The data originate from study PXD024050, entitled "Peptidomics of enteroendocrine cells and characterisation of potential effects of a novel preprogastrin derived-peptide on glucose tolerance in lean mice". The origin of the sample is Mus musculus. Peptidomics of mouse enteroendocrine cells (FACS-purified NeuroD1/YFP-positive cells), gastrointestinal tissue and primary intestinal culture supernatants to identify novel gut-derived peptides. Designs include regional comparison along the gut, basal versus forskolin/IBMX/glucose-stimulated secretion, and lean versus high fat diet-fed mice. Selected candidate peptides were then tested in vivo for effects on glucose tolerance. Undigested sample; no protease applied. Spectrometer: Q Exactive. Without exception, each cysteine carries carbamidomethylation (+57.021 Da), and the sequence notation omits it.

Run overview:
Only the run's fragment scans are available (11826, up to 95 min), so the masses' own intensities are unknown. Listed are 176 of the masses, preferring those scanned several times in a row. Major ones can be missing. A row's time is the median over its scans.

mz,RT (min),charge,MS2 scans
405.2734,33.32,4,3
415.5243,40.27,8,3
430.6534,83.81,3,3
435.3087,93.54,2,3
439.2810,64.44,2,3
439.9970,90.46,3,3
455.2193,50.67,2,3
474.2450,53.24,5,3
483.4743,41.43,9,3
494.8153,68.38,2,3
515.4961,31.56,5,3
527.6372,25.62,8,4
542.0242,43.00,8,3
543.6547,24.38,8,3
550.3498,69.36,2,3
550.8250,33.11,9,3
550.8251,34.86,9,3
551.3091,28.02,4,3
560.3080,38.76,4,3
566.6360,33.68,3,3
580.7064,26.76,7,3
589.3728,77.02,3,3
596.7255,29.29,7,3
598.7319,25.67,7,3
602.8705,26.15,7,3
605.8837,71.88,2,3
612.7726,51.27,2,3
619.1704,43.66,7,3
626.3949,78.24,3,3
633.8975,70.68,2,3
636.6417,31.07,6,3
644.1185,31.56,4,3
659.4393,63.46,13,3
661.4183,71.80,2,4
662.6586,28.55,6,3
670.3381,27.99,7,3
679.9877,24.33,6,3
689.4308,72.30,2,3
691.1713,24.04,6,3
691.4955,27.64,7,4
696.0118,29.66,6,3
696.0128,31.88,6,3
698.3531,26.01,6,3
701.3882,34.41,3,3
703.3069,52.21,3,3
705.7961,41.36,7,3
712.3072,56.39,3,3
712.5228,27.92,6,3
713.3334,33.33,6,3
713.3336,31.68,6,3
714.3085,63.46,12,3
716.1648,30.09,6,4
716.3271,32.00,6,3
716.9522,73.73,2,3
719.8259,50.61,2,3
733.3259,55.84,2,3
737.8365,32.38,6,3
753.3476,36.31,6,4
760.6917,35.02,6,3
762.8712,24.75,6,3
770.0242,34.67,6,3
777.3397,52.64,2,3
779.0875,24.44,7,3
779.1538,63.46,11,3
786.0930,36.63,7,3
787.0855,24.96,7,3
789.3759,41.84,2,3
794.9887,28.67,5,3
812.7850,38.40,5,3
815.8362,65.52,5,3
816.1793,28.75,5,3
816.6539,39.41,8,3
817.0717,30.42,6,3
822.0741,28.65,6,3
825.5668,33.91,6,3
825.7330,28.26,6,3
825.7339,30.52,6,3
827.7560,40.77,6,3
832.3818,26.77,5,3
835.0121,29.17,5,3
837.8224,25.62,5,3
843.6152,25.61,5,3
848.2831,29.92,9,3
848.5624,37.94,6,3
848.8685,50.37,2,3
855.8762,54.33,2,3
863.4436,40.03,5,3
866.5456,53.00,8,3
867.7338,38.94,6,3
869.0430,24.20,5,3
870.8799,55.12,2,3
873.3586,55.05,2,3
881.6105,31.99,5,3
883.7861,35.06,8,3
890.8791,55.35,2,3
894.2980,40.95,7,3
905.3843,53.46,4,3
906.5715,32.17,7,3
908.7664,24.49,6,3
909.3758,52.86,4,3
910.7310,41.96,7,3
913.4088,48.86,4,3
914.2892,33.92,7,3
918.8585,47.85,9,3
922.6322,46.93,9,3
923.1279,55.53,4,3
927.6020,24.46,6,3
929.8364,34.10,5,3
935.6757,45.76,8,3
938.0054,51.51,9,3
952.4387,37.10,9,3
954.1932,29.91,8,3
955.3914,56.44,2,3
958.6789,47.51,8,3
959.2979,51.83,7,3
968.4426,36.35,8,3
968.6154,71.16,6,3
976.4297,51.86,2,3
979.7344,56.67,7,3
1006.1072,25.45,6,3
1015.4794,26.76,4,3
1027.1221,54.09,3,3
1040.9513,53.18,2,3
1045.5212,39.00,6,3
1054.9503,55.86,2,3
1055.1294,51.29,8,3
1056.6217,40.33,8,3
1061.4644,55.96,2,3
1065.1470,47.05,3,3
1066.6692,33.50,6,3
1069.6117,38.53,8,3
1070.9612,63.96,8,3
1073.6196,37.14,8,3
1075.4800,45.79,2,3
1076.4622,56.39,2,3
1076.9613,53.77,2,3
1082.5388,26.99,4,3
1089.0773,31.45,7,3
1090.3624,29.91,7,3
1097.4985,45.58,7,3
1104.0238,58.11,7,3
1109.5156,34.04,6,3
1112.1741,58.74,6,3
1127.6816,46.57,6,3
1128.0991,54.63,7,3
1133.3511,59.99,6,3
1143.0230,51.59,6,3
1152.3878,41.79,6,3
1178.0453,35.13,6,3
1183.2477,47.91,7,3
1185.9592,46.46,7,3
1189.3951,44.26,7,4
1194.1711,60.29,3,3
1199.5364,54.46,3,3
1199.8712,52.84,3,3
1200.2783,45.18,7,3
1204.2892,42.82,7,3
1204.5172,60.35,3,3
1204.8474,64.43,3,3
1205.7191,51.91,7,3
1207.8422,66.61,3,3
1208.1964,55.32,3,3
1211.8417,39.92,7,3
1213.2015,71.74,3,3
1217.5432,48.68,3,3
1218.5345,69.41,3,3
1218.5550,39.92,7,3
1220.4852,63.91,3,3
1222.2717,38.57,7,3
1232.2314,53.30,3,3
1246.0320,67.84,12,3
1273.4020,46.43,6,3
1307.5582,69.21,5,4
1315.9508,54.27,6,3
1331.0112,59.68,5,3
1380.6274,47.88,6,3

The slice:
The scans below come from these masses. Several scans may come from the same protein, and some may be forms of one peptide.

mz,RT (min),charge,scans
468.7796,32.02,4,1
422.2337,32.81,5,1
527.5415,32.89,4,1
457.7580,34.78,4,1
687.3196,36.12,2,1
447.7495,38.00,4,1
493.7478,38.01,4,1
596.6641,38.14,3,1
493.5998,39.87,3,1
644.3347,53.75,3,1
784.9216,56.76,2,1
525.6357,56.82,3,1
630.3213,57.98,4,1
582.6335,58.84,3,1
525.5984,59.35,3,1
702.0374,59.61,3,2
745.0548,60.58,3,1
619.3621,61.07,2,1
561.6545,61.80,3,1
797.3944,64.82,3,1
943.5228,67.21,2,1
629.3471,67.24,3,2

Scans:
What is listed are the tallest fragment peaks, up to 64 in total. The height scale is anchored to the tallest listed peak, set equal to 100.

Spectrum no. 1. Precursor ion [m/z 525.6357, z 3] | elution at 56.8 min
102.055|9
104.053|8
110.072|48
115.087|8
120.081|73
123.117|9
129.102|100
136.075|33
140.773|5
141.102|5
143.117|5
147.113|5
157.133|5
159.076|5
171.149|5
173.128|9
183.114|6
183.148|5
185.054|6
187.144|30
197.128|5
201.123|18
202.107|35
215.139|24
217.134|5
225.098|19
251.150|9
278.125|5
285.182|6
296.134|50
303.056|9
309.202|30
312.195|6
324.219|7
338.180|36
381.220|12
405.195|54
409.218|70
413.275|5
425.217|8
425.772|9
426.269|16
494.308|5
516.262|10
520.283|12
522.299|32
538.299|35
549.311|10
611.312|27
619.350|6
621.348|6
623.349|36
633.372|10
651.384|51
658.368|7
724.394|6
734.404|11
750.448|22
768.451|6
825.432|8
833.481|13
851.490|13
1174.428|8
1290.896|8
Match: LSHSLLVTLASHLPS (prob. 0.99)
Source protein: Hemoglobin subunit alpha (HBA, P01966, Bos taurus) (or a close relative), a common contaminant
Explained peaks:
- H immonium, 110.07
- a2, 173.13
- b2-H2O, 183.11
- b2, 201.12
- internal ASH-H2O, 278.13
- internal ASH, 296.13
- b3, 338.18
- internal LASH, 409.22
- internal SLLV, 413.28
- b4, 425.22
- b5-H2O, 520.28
- b5, 538.30
- y6, 611.31
- y12²⁺, 619.35
- b12-H2O²⁺, 621.35
- b6-H2O, 633.37
- b6, 651.38
- y7, 724.39
- b7, 750.45
- y8, 825.43
- b8-H2O, 833.48
- b8, 851.49

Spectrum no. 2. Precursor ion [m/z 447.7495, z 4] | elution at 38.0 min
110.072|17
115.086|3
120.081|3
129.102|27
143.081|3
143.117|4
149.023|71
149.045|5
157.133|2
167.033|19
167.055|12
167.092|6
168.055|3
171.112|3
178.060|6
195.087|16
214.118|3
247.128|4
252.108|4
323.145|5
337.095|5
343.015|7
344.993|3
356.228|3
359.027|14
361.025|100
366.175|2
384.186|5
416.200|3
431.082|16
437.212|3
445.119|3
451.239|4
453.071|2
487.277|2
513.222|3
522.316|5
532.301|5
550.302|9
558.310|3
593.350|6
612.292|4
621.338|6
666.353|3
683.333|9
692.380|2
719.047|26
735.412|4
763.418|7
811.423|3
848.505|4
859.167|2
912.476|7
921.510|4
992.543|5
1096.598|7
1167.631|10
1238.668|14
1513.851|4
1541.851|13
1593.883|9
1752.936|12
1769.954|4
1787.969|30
Match: GHGAKVAAALTKAVEHLD (prob. 0.99)
Source protein: Hemoglobin subunit alpha (HBA, P01966, Bos taurus) (or a close relative), a common contaminant
Explained peaks:
- H immonium, 110.07
- a2, 167.09
- b2, 195.09
- internal AAA, 214.12
- y2, 247.13
- b3, 252.11
- b4, 323.15
- internal GAKV, 356.23
- y3-H2O, 366.18
- y3, 384.19
- internal AVEH, 437.21
- b5, 451.24
- y4, 513.22
- a6, 522.32
- b6-H2O, 532.30
- b6, 550.30
- a7, 593.35
- y5, 612.29
- b7, 621.34
- y6, 683.33
- b8, 692.38
- b9, 763.42
- y7, 811.42
- y8, 912.48
- y10, 1096.60
- y11, 1167.63
- y12, 1238.67
- a16, 1513.85
- b16, 1541.85
- y16, 1593.88
- precursor, 1787.97

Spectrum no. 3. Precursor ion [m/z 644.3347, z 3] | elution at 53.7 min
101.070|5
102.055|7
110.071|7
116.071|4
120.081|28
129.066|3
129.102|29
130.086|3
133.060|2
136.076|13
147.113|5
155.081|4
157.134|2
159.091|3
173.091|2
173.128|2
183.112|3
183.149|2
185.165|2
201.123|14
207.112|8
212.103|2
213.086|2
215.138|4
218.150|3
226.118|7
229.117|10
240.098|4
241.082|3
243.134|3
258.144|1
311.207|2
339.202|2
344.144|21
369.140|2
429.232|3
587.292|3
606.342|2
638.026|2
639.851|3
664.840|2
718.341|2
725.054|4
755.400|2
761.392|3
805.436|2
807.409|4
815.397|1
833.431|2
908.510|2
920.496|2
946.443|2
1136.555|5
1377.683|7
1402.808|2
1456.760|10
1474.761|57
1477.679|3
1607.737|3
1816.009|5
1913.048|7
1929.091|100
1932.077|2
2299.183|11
Match: LDDLPGALSELSDLHAHK (prob. 0.90)
Source protein: Hemoglobin subunit alpha (HBA, P01966, Bos taurus) (or a close relative), a common contaminant
Explained peaks:
- E immonium, 102.06
- H immonium, 110.07
- y1-H2O, 129.10
- y1-NH3, 130.09
- y1, 147.11
- a2, 201.12
- internal PGA, 226.12
- b2, 229.12
- internal LPGA, 339.20
- b3, 344.14
- internal LSDL, 429.23
- y7, 807.41
- y8, 920.50
- y14-H2O, 1456.76
- y14, 1474.76

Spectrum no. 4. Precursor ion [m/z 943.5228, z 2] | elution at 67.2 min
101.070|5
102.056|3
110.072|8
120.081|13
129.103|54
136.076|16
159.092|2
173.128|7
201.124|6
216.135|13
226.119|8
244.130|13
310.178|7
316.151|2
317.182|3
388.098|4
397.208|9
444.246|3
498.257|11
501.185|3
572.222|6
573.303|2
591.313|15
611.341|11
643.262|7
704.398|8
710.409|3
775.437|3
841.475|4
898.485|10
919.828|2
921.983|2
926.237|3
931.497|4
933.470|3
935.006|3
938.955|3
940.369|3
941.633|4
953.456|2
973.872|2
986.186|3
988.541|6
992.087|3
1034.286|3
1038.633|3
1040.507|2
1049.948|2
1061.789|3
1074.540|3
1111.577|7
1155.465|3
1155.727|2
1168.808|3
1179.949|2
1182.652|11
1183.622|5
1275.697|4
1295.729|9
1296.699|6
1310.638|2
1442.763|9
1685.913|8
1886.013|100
Match: SLDKFLANVSTVLTSKY (prob. 0.90)
Source protein: Hemoglobin subunit alpha (HBA, P01966, Bos taurus) (or a close relative), a common contaminant
Explained peaks:
- F immonium, 120.08
- Y immonium, 136.08
- a2, 173.13
- b2, 201.12
- y2, 310.18
- b3, 316.15
- internal TSK, 317.18
- y3, 397.21
- b4, 444.25
- y4, 498.26
- b5-H2O, 573.30
- b5, 591.31
- y5, 611.34
- b6, 704.40
- y6, 710.41
- b7, 775.44
- y8, 898.49
- precursor-NH3²⁺, 935.01
- b9, 988.54
- b12, 1275.70
- y12, 1295.73
- y15, 1685.91

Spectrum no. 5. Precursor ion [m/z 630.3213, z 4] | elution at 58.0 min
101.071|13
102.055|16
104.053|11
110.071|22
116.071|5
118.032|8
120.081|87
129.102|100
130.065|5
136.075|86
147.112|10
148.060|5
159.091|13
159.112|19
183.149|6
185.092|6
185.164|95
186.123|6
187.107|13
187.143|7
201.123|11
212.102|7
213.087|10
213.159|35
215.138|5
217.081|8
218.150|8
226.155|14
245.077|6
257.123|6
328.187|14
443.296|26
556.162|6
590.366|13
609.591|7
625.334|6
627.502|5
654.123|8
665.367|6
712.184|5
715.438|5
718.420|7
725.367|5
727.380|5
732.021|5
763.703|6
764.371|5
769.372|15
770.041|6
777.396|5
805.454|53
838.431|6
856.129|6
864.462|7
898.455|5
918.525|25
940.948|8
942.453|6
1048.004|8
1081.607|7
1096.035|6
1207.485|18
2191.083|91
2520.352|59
Match: IVDPNVDEHSVMTYLSQFPKAK (prob. 0.99)
Source protein: Filamin-A (Flna, Q8BTM8) (or a close relative)
Explained peaks:
- Q immonium, 101.07
- E immonium, 102.06
- M immonium, 104.05
- H immonium, 110.07
- F immonium, 120.08
- y1-H2O, 129.10
- Y immonium, 136.08
- y1, 147.11
- internal SV-CO, 159.11
- internal DP-CO, 185.09
- a2, 185.16
- internal SV, 187.11
- y2-NH3, 201.12
- internal PN, 212.10
- internal DP, 213.09
- b2, 213.16
- internal DE-CO, 217.08
- y2, 218.15
- internal PK, 226.16
- internal DE, 245.08
- b3, 328.19
- y4, 443.30
- y5, 590.37
- y6, 718.42
- y20³⁺, 769.37
- y7, 805.45
- y8, 918.53
- y16²⁺, 940.95
- y9, 1081.61
- y19²⁺, 1096.04
- y19, 2191.08

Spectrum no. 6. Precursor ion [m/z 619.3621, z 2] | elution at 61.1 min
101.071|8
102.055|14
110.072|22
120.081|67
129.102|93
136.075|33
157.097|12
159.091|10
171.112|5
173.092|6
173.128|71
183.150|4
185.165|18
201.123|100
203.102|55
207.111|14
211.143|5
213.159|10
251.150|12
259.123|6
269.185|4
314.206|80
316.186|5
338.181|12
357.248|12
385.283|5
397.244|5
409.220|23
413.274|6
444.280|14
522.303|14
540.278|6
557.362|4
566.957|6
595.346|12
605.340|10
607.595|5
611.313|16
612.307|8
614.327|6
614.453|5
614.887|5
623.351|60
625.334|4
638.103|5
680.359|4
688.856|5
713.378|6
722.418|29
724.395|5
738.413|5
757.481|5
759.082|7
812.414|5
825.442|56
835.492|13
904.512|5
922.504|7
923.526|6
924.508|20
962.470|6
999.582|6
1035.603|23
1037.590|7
Relative to scan 1, the neutral mass is about 337.18 Da lighter. Shared peaks include that scan's y6, y7 and y8. Moved by the same mass: scan 1's b5 to 201.12 (b2 here), b6 to 314.21 (b3 here), b7 to 413.27 (b4 here).
Match: SLLVTLASHLPS (prob. 0.99)
Source protein: Hemoglobin subunit alpha (HBA, P01966, Bos taurus) (or a close relative), a common contaminant
Explained peaks:
- H immonium, 110.07
- a2, 173.13
- internal LP-CO, 183.15
- internal LV-CO, 185.17
- b2, 201.12
- y2, 203.10
- internal LP, 211.14
- internal LV, 213.16
- internal HL, 251.15
- b3, 314.21
- y3, 316.19
- internal SHL, 338.18
- internal LASH, 409.22
- b4, 413.27
- y5, 540.28
- y6, 611.31
- y7, 724.40
- y8, 825.44
- b9-H2O, 904.51
- y9, 924.51
- b10, 1035.60
- y10, 1037.59

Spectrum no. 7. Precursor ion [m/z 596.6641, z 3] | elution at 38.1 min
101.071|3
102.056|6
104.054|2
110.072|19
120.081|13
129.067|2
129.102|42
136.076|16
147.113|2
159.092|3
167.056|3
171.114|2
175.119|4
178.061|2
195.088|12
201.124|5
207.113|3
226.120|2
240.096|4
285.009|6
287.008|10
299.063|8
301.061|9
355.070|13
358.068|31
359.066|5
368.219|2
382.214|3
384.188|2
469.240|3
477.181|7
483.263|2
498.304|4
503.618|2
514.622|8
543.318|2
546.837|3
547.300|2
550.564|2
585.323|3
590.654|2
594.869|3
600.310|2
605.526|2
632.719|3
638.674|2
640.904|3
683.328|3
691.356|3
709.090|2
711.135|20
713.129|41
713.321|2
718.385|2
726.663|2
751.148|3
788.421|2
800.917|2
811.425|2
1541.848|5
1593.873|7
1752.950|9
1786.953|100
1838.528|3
Same neutral mass as scan 2, in a different charge state and at about the same time. The peaks in common include scan 2's b2, b16, y3, y6, y7 and y16.
Match: GHGAKVAAALTKAVEHLD (prob. 0.90)
Source protein: Hemoglobin subunit alpha (HBA, P01966, Bos taurus) (or a close relative), a common contaminant
Explained peaks:
- E immonium, 102.06
- H immonium, 110.07
- b2, 195.09
- b9²⁺, 382.21
- y3, 384.19
- precursor-H2O³⁺, 590.65
- y6, 683.33
- y7, 811.43
- b16, 1541.85
- y16, 1593.87

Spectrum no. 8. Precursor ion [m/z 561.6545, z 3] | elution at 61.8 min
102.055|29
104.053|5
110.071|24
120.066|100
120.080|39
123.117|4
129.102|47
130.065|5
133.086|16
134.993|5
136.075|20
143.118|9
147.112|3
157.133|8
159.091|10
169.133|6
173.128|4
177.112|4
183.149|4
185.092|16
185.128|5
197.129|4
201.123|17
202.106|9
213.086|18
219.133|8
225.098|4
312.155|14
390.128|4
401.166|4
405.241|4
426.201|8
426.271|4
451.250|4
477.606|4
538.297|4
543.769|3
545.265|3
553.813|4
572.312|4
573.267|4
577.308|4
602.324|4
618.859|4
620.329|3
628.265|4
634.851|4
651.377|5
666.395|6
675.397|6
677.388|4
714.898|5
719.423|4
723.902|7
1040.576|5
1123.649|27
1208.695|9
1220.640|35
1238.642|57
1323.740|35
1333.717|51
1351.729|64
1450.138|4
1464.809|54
Match: DPVNFKLLSHSLLVT (prob. 0.99)
Source protein: Hemoglobin subunit alpha (HBA, P01966, Bos taurus) (or a close relative), a common contaminant
Explained peaks:
- y1-H2O, 102.06
- H immonium, 110.07
- y1, 120.07
- F immonium, 120.08
- internal PV-CO, 169.13
- a2, 185.09
- internal PV, 197.13
- y2-H2O, 201.12
- b2, 213.09
- y2, 219.13
- internal SH, 225.10
- b3, 312.16
- b4, 426.20
- b5, 573.27
- y6-H2O, 651.38
- y12-H2O²⁺, 677.39
- b13-H2O²⁺, 723.90
- b11-H2O, 1220.64
- b11, 1238.64
- a12, 1323.74
- b12-H2O, 1333.72
- b12, 1351.73
- b13, 1464.81

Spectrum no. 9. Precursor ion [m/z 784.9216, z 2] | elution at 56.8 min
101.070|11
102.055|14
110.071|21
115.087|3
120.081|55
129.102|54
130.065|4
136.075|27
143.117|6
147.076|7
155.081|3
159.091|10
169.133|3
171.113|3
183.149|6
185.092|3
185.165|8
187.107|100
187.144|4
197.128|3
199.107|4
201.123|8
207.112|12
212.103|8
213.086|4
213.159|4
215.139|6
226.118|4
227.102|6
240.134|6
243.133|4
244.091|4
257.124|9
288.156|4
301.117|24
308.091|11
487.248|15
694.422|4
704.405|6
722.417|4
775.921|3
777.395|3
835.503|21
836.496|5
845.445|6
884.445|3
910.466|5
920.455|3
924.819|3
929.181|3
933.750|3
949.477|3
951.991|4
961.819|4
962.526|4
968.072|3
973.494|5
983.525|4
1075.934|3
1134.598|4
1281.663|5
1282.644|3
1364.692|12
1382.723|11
Match: LVTLASHLPSDFTPA (prob. 0.90)
Source protein: Hemoglobin subunit alpha (HBA, P01966, Bos taurus) (or a close relative), a common contaminant
Explained peaks:
- H immonium, 110.07
- F immonium, 120.08
- a2, 185.17
- y2, 187.11
- b2, 213.16
- y3, 288.16
- a7, 694.42
- b7-H2O, 704.41
- b7, 722.42
- precursor-H2O²⁺, 775.92
- b8, 835.50
- b11, 1134.60
- b12, 1281.66
- b13, 1382.72

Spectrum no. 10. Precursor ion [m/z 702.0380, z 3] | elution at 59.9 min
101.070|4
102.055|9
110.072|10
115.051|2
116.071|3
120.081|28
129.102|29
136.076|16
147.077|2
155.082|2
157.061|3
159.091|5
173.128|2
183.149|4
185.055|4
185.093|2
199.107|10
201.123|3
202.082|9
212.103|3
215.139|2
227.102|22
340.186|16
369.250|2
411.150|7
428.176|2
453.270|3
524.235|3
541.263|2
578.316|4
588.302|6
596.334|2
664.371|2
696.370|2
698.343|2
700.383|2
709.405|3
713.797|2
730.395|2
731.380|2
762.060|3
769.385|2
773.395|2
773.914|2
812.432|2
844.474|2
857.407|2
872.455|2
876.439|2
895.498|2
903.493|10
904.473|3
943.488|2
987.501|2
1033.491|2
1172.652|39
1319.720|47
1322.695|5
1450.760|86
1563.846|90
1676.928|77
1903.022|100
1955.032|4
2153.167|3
Match: SNPELLMFPSVYPGLRRQ (prob. 0.90)
Source protein: Cadherin-1 (Cdh1, P09803)
Explained peaks:
- Q immonium, 101.07
- E immonium, 102.06
- F immonium, 120.08
- Y immonium, 136.08
- y1, 147.08
- internal PG, 155.08
- b2-NH3, 185.06
- internal PS, 185.09
- internal PE-CO, 199.11
- b2, 202.08
- internal NP, 212.10
- internal PE, 227.10
- internal PEL, 340.19
- b4-NH3, 411.15
- b4, 428.18
- internal PELL, 453.27
- b5-NH3, 524.24
- b5, 541.26
- y10-NH3²⁺, 578.32
- y6-NH3, 709.41
- internal PELLMF, 731.38
- y13-NH3²⁺, 773.91
- y15²⁺, 903.49
- y10, 1172.65
- y11, 1319.72
- y12, 1450.76
- y13, 1563.85
- y14, 1676.93
- y16, 1903.02

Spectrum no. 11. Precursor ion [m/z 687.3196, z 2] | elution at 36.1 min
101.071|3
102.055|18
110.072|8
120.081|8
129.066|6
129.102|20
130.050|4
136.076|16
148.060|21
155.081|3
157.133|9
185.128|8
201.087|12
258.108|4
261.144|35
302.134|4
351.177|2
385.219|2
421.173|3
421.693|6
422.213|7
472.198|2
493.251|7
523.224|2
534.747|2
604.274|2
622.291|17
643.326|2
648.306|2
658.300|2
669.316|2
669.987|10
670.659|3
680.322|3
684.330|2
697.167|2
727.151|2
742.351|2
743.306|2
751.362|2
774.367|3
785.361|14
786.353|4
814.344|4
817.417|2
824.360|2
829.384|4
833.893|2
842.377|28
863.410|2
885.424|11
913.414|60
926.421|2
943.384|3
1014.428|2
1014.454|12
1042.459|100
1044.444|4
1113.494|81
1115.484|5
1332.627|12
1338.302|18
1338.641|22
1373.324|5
Match: VGGHAAEYGAEALE (prob. 0.95); or IGGHGAEYGAEALE (prob. 0.05)
More than one sequence is compatible with the scan.
Source protein: Hemoglobin subunit alpha (HBA, P01966, Bos taurus) (or a close relative), a common contaminant
Explained peaks under the best match:
- internal GA-CO, 101.07
- E immonium, 102.06
- H immonium, 110.07
- internal GA, 129.07
- a2, 129.10
- y1-H2O, 130.05
- Y immonium, 136.08
- y1, 148.06
- internal AL-CO, 157.13
- internal AL, 185.13
- internal AE, 201.09
- internal GAE, 258.11
- y2, 261.14
- b4, 351.18
- internal AEYG, 421.17
- b9²⁺, 421.69
- b5, 422.21
- b6, 493.25
- b7, 622.29
- b8, 785.36
- b9-H2O, 824.36
- b9, 842.38
- a10, 885.42
- b10, 913.41
- b11, 1042.46
- b12, 1113.49

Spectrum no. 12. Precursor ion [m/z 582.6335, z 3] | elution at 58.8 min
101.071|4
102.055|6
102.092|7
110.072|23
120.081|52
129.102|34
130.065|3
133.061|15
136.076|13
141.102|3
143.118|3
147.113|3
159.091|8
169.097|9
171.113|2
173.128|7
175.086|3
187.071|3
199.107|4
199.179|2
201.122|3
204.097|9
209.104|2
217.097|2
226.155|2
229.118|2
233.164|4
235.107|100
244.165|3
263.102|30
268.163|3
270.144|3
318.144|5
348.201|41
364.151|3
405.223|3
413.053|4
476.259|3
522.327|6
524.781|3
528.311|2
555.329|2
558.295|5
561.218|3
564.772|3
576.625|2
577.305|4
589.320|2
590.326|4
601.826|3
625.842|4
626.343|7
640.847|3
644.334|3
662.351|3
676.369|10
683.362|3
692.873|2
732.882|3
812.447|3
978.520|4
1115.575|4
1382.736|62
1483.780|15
Match: DFTPAVHASLDKFLAN (prob. 0.90)
Source protein: Hemoglobin subunit alpha (HBA, P01966, Bos taurus) (or a close relative), a common contaminant
Explained peaks:
- H immonium, 110.07
- F immonium, 120.08
- y1, 133.06
- internal PA-CO, 141.10
- internal AV-CO, 143.12
- internal PA, 169.10
- internal AV, 171.11
- internal SL-CO, 173.13
- y2-NH3, 187.07
- internal TP, 199.11
- internal SL, 201.12
- y2, 204.10
- internal HA, 209.10
- internal LD, 229.12
- a2, 235.11
- b2, 263.10
- internal PAV, 268.16
- internal TPA, 270.14
- b3, 364.15
- internal PAVH, 405.22
- internal PAVHA, 476.26
- y10²⁺, 558.30
- precursor-H2O³⁺, 576.63
- y13-NH3²⁺, 683.36
- y9, 978.52
- y10, 1115.58
- y13, 1382.74
- y14, 1483.78

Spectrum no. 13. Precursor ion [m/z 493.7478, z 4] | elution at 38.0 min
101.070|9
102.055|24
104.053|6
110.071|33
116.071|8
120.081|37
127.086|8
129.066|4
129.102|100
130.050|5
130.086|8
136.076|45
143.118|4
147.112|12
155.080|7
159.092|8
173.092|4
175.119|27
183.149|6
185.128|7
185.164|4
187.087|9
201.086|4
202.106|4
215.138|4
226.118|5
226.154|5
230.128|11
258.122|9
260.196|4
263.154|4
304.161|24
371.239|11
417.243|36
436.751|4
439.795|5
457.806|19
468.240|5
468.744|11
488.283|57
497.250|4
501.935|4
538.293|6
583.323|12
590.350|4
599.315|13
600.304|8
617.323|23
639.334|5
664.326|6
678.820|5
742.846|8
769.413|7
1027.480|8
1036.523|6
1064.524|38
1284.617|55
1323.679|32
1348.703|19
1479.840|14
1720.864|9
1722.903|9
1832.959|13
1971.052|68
Match: AWGKIGGHGAEYGAEALER (prob. 0.50); or AWGKVGGHAAEYGAEALER (prob. 0.40)
More than one sequence is compatible with the scan.
Explained peaks under the best match:
- internal GA-CO, 101.07
- E immonium, 102.06
- H immonium, 110.07
- internal GA, 129.07
- Y immonium, 136.08
- W immonium, 159.09
- internal AE-CO, 173.09
- y1, 175.12
- internal AL, 185.13
- internal AE, 201.09
- a2, 230.13
- b2, 258.12
- y2, 304.16
- y3, 417.24
- b10²⁺, 468.24
- y4, 488.28
- y5-H2O, 599.32
- y5-NH3, 600.30
- y5, 617.32
- b15²⁺, 742.85
- a11, 1036.52
- b11, 1064.52
- b13, 1284.62

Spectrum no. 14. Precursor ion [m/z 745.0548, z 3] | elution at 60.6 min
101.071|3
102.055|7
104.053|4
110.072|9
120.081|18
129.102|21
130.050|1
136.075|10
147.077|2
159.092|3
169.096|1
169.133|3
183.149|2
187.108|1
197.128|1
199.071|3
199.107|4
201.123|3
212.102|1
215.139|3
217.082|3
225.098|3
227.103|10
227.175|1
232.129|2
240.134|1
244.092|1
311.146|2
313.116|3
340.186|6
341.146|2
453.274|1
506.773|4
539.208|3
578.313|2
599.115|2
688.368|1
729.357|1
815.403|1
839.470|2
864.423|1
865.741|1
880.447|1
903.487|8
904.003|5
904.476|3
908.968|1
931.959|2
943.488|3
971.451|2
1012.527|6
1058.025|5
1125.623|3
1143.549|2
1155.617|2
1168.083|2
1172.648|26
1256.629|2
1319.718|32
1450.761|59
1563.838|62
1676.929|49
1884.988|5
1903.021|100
Against scan 10, this peptide measures about 129.05 Da heavier. Recurring here: that scan's y1, y10, y11, y12, y13, y14, y15²⁺ and y16.
Match: ESNPELLMFPSVYPGLRRQ (prob. 0.99)
Source protein: Cadherin-1 (Cdh1, P09803)
Explained peaks:
- Q immonium, 101.07
- a1, 102.06
- M immonium, 104.05
- F immonium, 120.08
- y1-NH3, 130.05
- Y immonium, 136.08
- y1, 147.08
- internal SV-H2O, 169.10
- internal SV, 187.11
- b2-H2O, 199.07
- internal PE-CO, 199.11
- internal NP, 212.10
- b2, 217.08
- internal PE, 227.10
- internal LL, 227.18
- b3-H2O, 313.12
- internal PEL, 340.19
- internal NPE, 341.15
- b5-H2O, 539.21
- y10-NH3²⁺, 578.31
- y15²⁺, 903.49
- y10-NH3, 1155.62
- y10, 1172.65
- y11, 1319.72
- y12, 1450.76
- y13, 1563.84
- y14, 1676.93
- y16-H2O, 1884.99
- y16, 1903.02

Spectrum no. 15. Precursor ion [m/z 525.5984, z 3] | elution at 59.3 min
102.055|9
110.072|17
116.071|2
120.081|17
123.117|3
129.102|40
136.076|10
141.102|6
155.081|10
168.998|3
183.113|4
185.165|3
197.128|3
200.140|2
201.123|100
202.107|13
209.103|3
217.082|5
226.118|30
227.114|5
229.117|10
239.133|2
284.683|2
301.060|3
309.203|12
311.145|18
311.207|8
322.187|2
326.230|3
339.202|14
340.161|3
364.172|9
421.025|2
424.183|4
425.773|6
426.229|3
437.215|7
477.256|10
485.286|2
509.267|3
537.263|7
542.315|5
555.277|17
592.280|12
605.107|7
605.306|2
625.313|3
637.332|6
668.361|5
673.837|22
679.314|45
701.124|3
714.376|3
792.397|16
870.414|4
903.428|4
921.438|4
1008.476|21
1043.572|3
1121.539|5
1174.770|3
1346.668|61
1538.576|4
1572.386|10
Match: DLPGALSELSDLHAH (prob. 0.99)
Source protein: Hemoglobin subunit alpha (HBA, P01966, Bos taurus) (or a close relative), a common contaminant
Explained peaks:
- E immonium, 102.06
- H immonium, 110.07
- internal PG, 155.08
- a2, 201.12
- y2-H2O, 209.10
- internal SE, 217.08
- internal PGA, 226.12
- y2, 227.11
- b2, 229.12
- y4²⁺, 239.13
- internal LHA, 322.19
- internal LPGA, 339.20
- y6²⁺, 340.16
- y3, 364.17
- internal DLHA, 437.22
- y4, 477.26
- internal PGALSE, 555.28
- y5, 592.28
- y12²⁺, 625.31
- y13²⁺, 673.84
- y6, 679.31
- y7, 792.40
- y8-H2O, 903.43
- y8, 921.44
- y9, 1008.48
- y13, 1346.67

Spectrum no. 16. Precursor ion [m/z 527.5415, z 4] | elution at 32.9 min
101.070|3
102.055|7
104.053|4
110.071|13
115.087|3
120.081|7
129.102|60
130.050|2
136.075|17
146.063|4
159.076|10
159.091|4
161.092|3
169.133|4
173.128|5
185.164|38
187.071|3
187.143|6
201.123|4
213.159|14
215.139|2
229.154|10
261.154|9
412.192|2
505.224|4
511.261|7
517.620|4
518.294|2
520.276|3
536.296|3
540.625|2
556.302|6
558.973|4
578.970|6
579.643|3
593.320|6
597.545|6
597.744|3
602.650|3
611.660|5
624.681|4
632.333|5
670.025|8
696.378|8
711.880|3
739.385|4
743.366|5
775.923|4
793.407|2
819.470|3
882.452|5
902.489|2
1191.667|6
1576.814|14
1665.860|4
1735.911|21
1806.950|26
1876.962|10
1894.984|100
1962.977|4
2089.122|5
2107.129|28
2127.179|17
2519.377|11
Match: VLSAADKGNVKAAWGKVGGHAA (prob. 0.99)
Source protein: Hemoglobin subunit alpha (HBA, P01966, Bos taurus) (or a close relative), a common contaminant
Explained peaks:
- H immonium, 110.07
- W immonium, 159.09
- y2, 161.09
- a2, 185.16
- b2, 213.16
- y5, 412.19
- y6, 511.26
- y16³⁺, 517.62
- y18³⁺, 579.64
- y20³⁺, 632.33
- y21³⁺, 670.03
- y8, 696.38
- y15²⁺, 711.88
- y16²⁺, 775.92
- y9, 882.45
- y17, 1665.86
- y20-H2O, 1876.96
- y20, 1894.98
- precursor, 2107.13

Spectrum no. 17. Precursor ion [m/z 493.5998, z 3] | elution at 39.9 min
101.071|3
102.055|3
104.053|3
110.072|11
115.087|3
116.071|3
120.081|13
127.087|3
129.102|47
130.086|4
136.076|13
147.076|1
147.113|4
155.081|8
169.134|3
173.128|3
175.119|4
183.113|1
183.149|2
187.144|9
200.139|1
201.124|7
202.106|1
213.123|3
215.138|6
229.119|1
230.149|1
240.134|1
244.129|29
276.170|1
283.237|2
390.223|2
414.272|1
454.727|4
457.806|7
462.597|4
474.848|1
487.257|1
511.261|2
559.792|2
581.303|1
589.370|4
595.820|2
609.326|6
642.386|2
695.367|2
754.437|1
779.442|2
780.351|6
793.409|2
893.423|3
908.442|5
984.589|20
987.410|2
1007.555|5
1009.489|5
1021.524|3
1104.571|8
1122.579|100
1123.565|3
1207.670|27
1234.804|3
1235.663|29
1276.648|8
Match: LTKAVEHLDDLPGA (prob. 0.99)
Source protein: Hemoglobin subunit alpha (HBA, P01966, Bos taurus) (or a close relative), a common contaminant
Explained peaks:
- E immonium, 102.06
- H immonium, 110.07
- internal PG-CO, 127.09
- y2, 147.08
- internal PG, 155.08
- a2, 187.14
- internal KA, 200.14
- internal VE-CO, 201.12
- b2, 215.14
- internal VE, 229.12
- internal TK, 230.15
- y3, 244.13
- b7²⁺, 390.22
- b4, 414.27
- b11-H2O²⁺, 609.33
- b6, 642.39
- b13²⁺, 695.37
- b7, 779.44
- b9, 1007.56
- b10-H2O, 1104.57
- b10, 1122.58
- a11, 1207.67
- b11, 1235.66

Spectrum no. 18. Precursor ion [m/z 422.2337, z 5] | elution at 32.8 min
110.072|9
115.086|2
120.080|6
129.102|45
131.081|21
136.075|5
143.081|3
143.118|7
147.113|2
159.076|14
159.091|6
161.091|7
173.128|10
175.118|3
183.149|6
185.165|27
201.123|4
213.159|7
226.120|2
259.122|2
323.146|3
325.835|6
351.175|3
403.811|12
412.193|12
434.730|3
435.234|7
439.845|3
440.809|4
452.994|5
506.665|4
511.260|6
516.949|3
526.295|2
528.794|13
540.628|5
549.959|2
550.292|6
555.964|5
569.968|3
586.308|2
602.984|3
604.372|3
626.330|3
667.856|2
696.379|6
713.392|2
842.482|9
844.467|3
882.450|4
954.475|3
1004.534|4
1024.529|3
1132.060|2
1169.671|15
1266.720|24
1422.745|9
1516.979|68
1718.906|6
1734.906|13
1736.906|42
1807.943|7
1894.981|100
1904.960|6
Same neutral mass as scan 16, at another charge and at about the same time. Shared peaks include scan 16's b2, y2, y5, y6, y8, y9 and y20.
Match: VLSAADKGNVKAAWGKVGGHAA (prob. 0.99)
Source protein: Hemoglobin subunit alpha (HBA, P01966, Bos taurus) (or a close relative), a common contaminant
Explained peaks:
- H immonium, 110.07
- internal SA-CO, 131.08
- y2-H2O, 143.08
- internal SA, 159.08
- W immonium, 159.09
- y2, 161.09
- internal LS-CO, 173.13
- a2, 185.17
- internal LS, 201.12
- b2, 213.16
- internal GGHA, 323.15
- internal VGGH, 351.18
- y5, 412.19
- y6, 511.26
- y17³⁺, 555.96
- y8, 696.38
- y9, 882.45
- y21²⁺, 1004.53
- y11, 1024.53
- y15, 1422.75
- y18-H2O, 1718.91
- y18, 1736.91
- y19, 1807.94
- y20, 1894.98

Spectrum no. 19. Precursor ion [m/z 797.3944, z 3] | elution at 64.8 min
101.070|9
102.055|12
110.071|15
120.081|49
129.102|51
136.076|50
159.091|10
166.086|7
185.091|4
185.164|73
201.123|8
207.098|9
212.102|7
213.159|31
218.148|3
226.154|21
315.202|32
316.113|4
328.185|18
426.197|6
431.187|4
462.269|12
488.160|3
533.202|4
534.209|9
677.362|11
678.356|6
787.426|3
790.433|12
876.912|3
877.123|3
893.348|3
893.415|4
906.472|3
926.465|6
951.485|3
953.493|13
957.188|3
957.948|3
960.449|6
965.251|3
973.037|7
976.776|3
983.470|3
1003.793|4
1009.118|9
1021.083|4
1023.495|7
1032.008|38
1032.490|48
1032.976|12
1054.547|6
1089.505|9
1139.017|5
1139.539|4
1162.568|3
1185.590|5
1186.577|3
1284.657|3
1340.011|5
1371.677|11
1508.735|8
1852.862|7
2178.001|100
Compared with scan 5, the neutral mass is about 128.09 Da lighter. Shared peaks include scan 5's b2 and b3. Shifted by that mass: scan 5's y4 to 315.20 (y3 here), y5 to 462.27 (y4 here), y7 to 677.36 (y6 here), y8 to 790.43 (y7 here), y9 to 953.49 (y8 here).
Match: IVDPNVDEHSVMTYLSQFPKA (prob. 0.99)
Source protein: Filamin-A (Flna, Q8BTM8) (or a close relative)
Explained peaks:
- Q immonium, 101.07
- E immonium, 102.06
- H immonium, 110.07
- F immonium, 120.08
- Y immonium, 136.08
- a2, 185.16
- y2-NH3, 201.12
- internal PN, 212.10
- b2, 213.16
- y2, 218.15
- internal PK, 226.15
- y3, 315.20
- b3, 328.19
- internal VDPN, 426.20
- y4, 462.27
- y6, 677.36
- y7, 790.43
- y15²⁺, 876.91
- y8, 953.49
- y17²⁺, 983.47
- y18-NH3²⁺, 1023.50
- y18²⁺, 1032.01
- y9, 1054.55
- y19²⁺, 1089.51
- y10, 1185.59
- y11, 1284.66
- y12, 1371.68
- y13, 1508.74
- y19, 2178.00

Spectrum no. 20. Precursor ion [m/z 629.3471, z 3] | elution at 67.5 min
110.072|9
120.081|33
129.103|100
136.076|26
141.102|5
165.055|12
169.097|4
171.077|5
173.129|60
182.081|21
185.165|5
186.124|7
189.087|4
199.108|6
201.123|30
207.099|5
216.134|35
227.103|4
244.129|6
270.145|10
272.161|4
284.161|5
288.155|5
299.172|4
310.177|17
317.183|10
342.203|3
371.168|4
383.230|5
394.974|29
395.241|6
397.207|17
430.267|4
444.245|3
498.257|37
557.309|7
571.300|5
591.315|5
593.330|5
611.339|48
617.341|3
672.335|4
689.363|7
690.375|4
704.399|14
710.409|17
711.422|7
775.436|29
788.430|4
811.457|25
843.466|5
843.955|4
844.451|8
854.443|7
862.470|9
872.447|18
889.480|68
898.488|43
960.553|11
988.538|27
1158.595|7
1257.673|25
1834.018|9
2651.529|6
The same neutral mass as scan 4, in a different charge state and at about the same time. Shared peaks include that scan's b7, b9, y2, y3, y4, y5, y6 and y8.
Match: SLDKFLANVSTVLTSKY (prob. 0.99)
Source protein: Hemoglobin subunit alpha (HBA, P01966, Bos taurus) (or a close relative), a common contaminant
Explained peaks:
- F immonium, 120.08
- Y immonium, 136.08
- internal ST-H2O, 171.08
- a2, 173.13
- y1, 182.08
- internal ST, 189.09
- y3²⁺, 199.11
- b2, 201.12
- internal SK, 216.13
- internal DK, 244.13
- a3, 288.16
- internal LAN, 299.17
- y2, 310.18
- internal TSK, 317.18
- y3, 397.21
- internal LTSK, 430.27
- b4, 444.25
- y4, 498.26
- b5, 591.32
- y5-H2O, 593.33
- y5, 611.34
- b6, 704.40
- y6, 710.41
- b7, 775.44
- y7, 811.46
- y15²⁺, 843.47
- b8-NH3, 872.45
- b8, 889.48
- y8, 898.49
- a9, 960.55
- b9, 988.54

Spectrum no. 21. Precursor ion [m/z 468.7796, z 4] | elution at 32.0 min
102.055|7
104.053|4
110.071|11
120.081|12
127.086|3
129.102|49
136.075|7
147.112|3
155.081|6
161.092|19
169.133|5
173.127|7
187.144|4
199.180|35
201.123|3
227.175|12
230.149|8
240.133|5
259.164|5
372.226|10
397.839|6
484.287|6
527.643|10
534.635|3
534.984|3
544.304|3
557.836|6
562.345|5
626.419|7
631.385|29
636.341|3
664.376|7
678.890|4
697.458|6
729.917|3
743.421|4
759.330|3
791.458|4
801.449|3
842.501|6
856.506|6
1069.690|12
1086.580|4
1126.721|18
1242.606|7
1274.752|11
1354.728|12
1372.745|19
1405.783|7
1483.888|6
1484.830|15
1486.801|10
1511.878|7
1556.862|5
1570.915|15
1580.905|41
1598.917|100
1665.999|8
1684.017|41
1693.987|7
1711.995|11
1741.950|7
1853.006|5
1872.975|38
Match: LITKAVAASKERSGVSLAA (prob. 0.90)
Source protein: Histone H1.3 (H1-3, P43277) (or a close relative)
Explained peaks:
- E immonium, 102.06
- y2, 161.09
- a2, 199.18
- b2, 227.18
- b6, 626.42
- y14-H2O²⁺, 664.38
- b7, 697.46
- b16-NH3²⁺, 791.46
- b17²⁺, 856.51
- y11-H2O, 1086.58
- a15, 1483.89
- b15, 1511.88
- a16, 1570.92
- b16-H2O, 1580.91
- b16, 1598.92
- a17, 1684.02
- b17-H2O, 1693.99
- b17, 1712.00
- y18-NH3, 1741.95

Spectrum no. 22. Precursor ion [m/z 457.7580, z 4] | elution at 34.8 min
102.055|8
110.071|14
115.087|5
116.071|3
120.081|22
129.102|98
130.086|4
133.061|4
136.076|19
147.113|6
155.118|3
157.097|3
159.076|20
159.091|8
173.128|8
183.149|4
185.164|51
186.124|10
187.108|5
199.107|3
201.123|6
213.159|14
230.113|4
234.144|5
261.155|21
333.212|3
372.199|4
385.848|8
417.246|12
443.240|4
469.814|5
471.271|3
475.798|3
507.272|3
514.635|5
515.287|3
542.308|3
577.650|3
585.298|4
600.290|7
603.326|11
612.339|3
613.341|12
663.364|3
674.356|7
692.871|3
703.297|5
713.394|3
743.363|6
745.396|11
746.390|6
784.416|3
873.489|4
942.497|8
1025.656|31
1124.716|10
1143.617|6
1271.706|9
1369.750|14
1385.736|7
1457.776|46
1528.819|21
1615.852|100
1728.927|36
Against scan 18, the neutral mass is about 279.13 Da lighter. Shared peaks include that scan's b2. Shifted by that mass: that scan's y5 to 133.06 (y2 here), y8 to 417.25 (y5 here), y9 to 603.33 (y6 here), y11 to 745.40 (y8 here), y15 to 1143.62 (y12 here).
Match: VLSAADKGNVKAAWGKVGG (prob. 0.98)
Source protein: Hemoglobin subunit alpha (HBA, P01966, Bos taurus) (or a close relative), a common contaminant
Explained peaks:
- internal VG-CO, 129.10
- y2, 133.06
- internal VG, 157.10
- internal SA, 159.08
- W immonium, 159.09
- internal LS-CO, 173.13
- a2, 185.16
- internal KG, 186.12
- internal LS, 201.12
- b2, 213.16
- internal SAA, 230.11
- internal WGK, 372.20
- y5, 417.25
- internal AWGK, 443.24
- internal WGKV, 471.27
- b11²⁺, 542.31
- y6, 603.33
- b13²⁺, 613.34
- y7, 674.36
- y8, 745.40
- y9, 873.49
- y12, 1143.62
- y13, 1271.71
- y15, 1457.78
- y16, 1528.82
- y17, 1615.85
- y18, 1728.93

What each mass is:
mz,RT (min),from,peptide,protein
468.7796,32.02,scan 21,LITKAVAASKERSGVSLAA,H1-3 (or a close relative)
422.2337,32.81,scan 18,VLSAADKGNVKAAWGKVGGHAA,"HBA of Bos taurus (or a close relative), a contaminant"
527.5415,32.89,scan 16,VLSAADKGNVKAAWGKVGGHAA,"HBA of Bos taurus (or a close relative), a contaminant"
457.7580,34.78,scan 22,VLSAADKGNVKAAWGKVGG,"HBA of Bos taurus (or a close relative), a contaminant"
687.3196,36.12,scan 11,VGGHAAEYGAEALE,"HBA of Bos taurus (or a close relative), a contaminant"
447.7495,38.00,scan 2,GHGAKVAAALTKAVEHLD,"HBA of Bos taurus (or a close relative), a contaminant"
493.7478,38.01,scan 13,AWGKIGGHGAEYGAEALER (uncertain),-
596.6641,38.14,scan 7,GHGAKVAAALTKAVEHLD,"HBA of Bos taurus (or a close relative), a contaminant"
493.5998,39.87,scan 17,LTKAVEHLDDLPGA,"HBA of Bos taurus (or a close relative), a contaminant"
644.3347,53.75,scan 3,LDDLPGALSELSDLHAHK,"HBA of Bos taurus (or a close relative), a contaminant"
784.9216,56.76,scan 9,LVTLASHLPSDFTPA,"HBA of Bos taurus (or a close relative), a contaminant"
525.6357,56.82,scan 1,LSHSLLVTLASHLPS,"HBA of Bos taurus (or a close relative), a contaminant"
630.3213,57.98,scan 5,IVDPNVDEHSVMTYLSQFPKAK,Flna (or a close relative)
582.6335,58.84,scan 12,DFTPAVHASLDKFLAN,"HBA of Bos taurus (or a close relative), a contaminant"
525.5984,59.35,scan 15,DLPGALSELSDLHAH,"HBA of Bos taurus (or a close relative), a contaminant"
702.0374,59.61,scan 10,SNPELLMFPSVYPGLRRQ,Cdh1
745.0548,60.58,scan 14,ESNPELLMFPSVYPGLRRQ,Cdh1
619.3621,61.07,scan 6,SLLVTLASHLPS,"HBA of Bos taurus (or a close relative), a contaminant"
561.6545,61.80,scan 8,DPVNFKLLSHSLLVT,"HBA of Bos taurus (or a close relative), a contaminant"
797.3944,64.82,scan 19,IVDPNVDEHSVMTYLSQFPKA,Flna (or a close relative)
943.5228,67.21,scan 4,SLDKFLANVSTVLTSKY,"HBA of Bos taurus (or a close relative), a contaminant"
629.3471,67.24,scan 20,SLDKFLANVSTVLTSKY,"HBA of Bos taurus (or a close relative), a contaminant"

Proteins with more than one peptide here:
- Scans 1, 2, 3, 4, 6, 7, 8, 9, 11, 12, 15, 16, 17, 18, 20 and 22: 13 peptides of Hemoglobin subunit alpha (HBA, P01966, Bos taurus), a common contaminant. These scans cover residues 2-31, 58-91 and 95-141 of its 142 residues.
- Scans 5 and 19: 2 peptides of Filamin-A (Flna, Q8BTM8). These scans cover residues 247-268 of its 2647 residues. Each could also come from a close relative.
- Scans 10 and 14: 2 peptides of Cadherin-1 (Cdh1, P09803). These scans cover residues 136-154 of its 884 residues.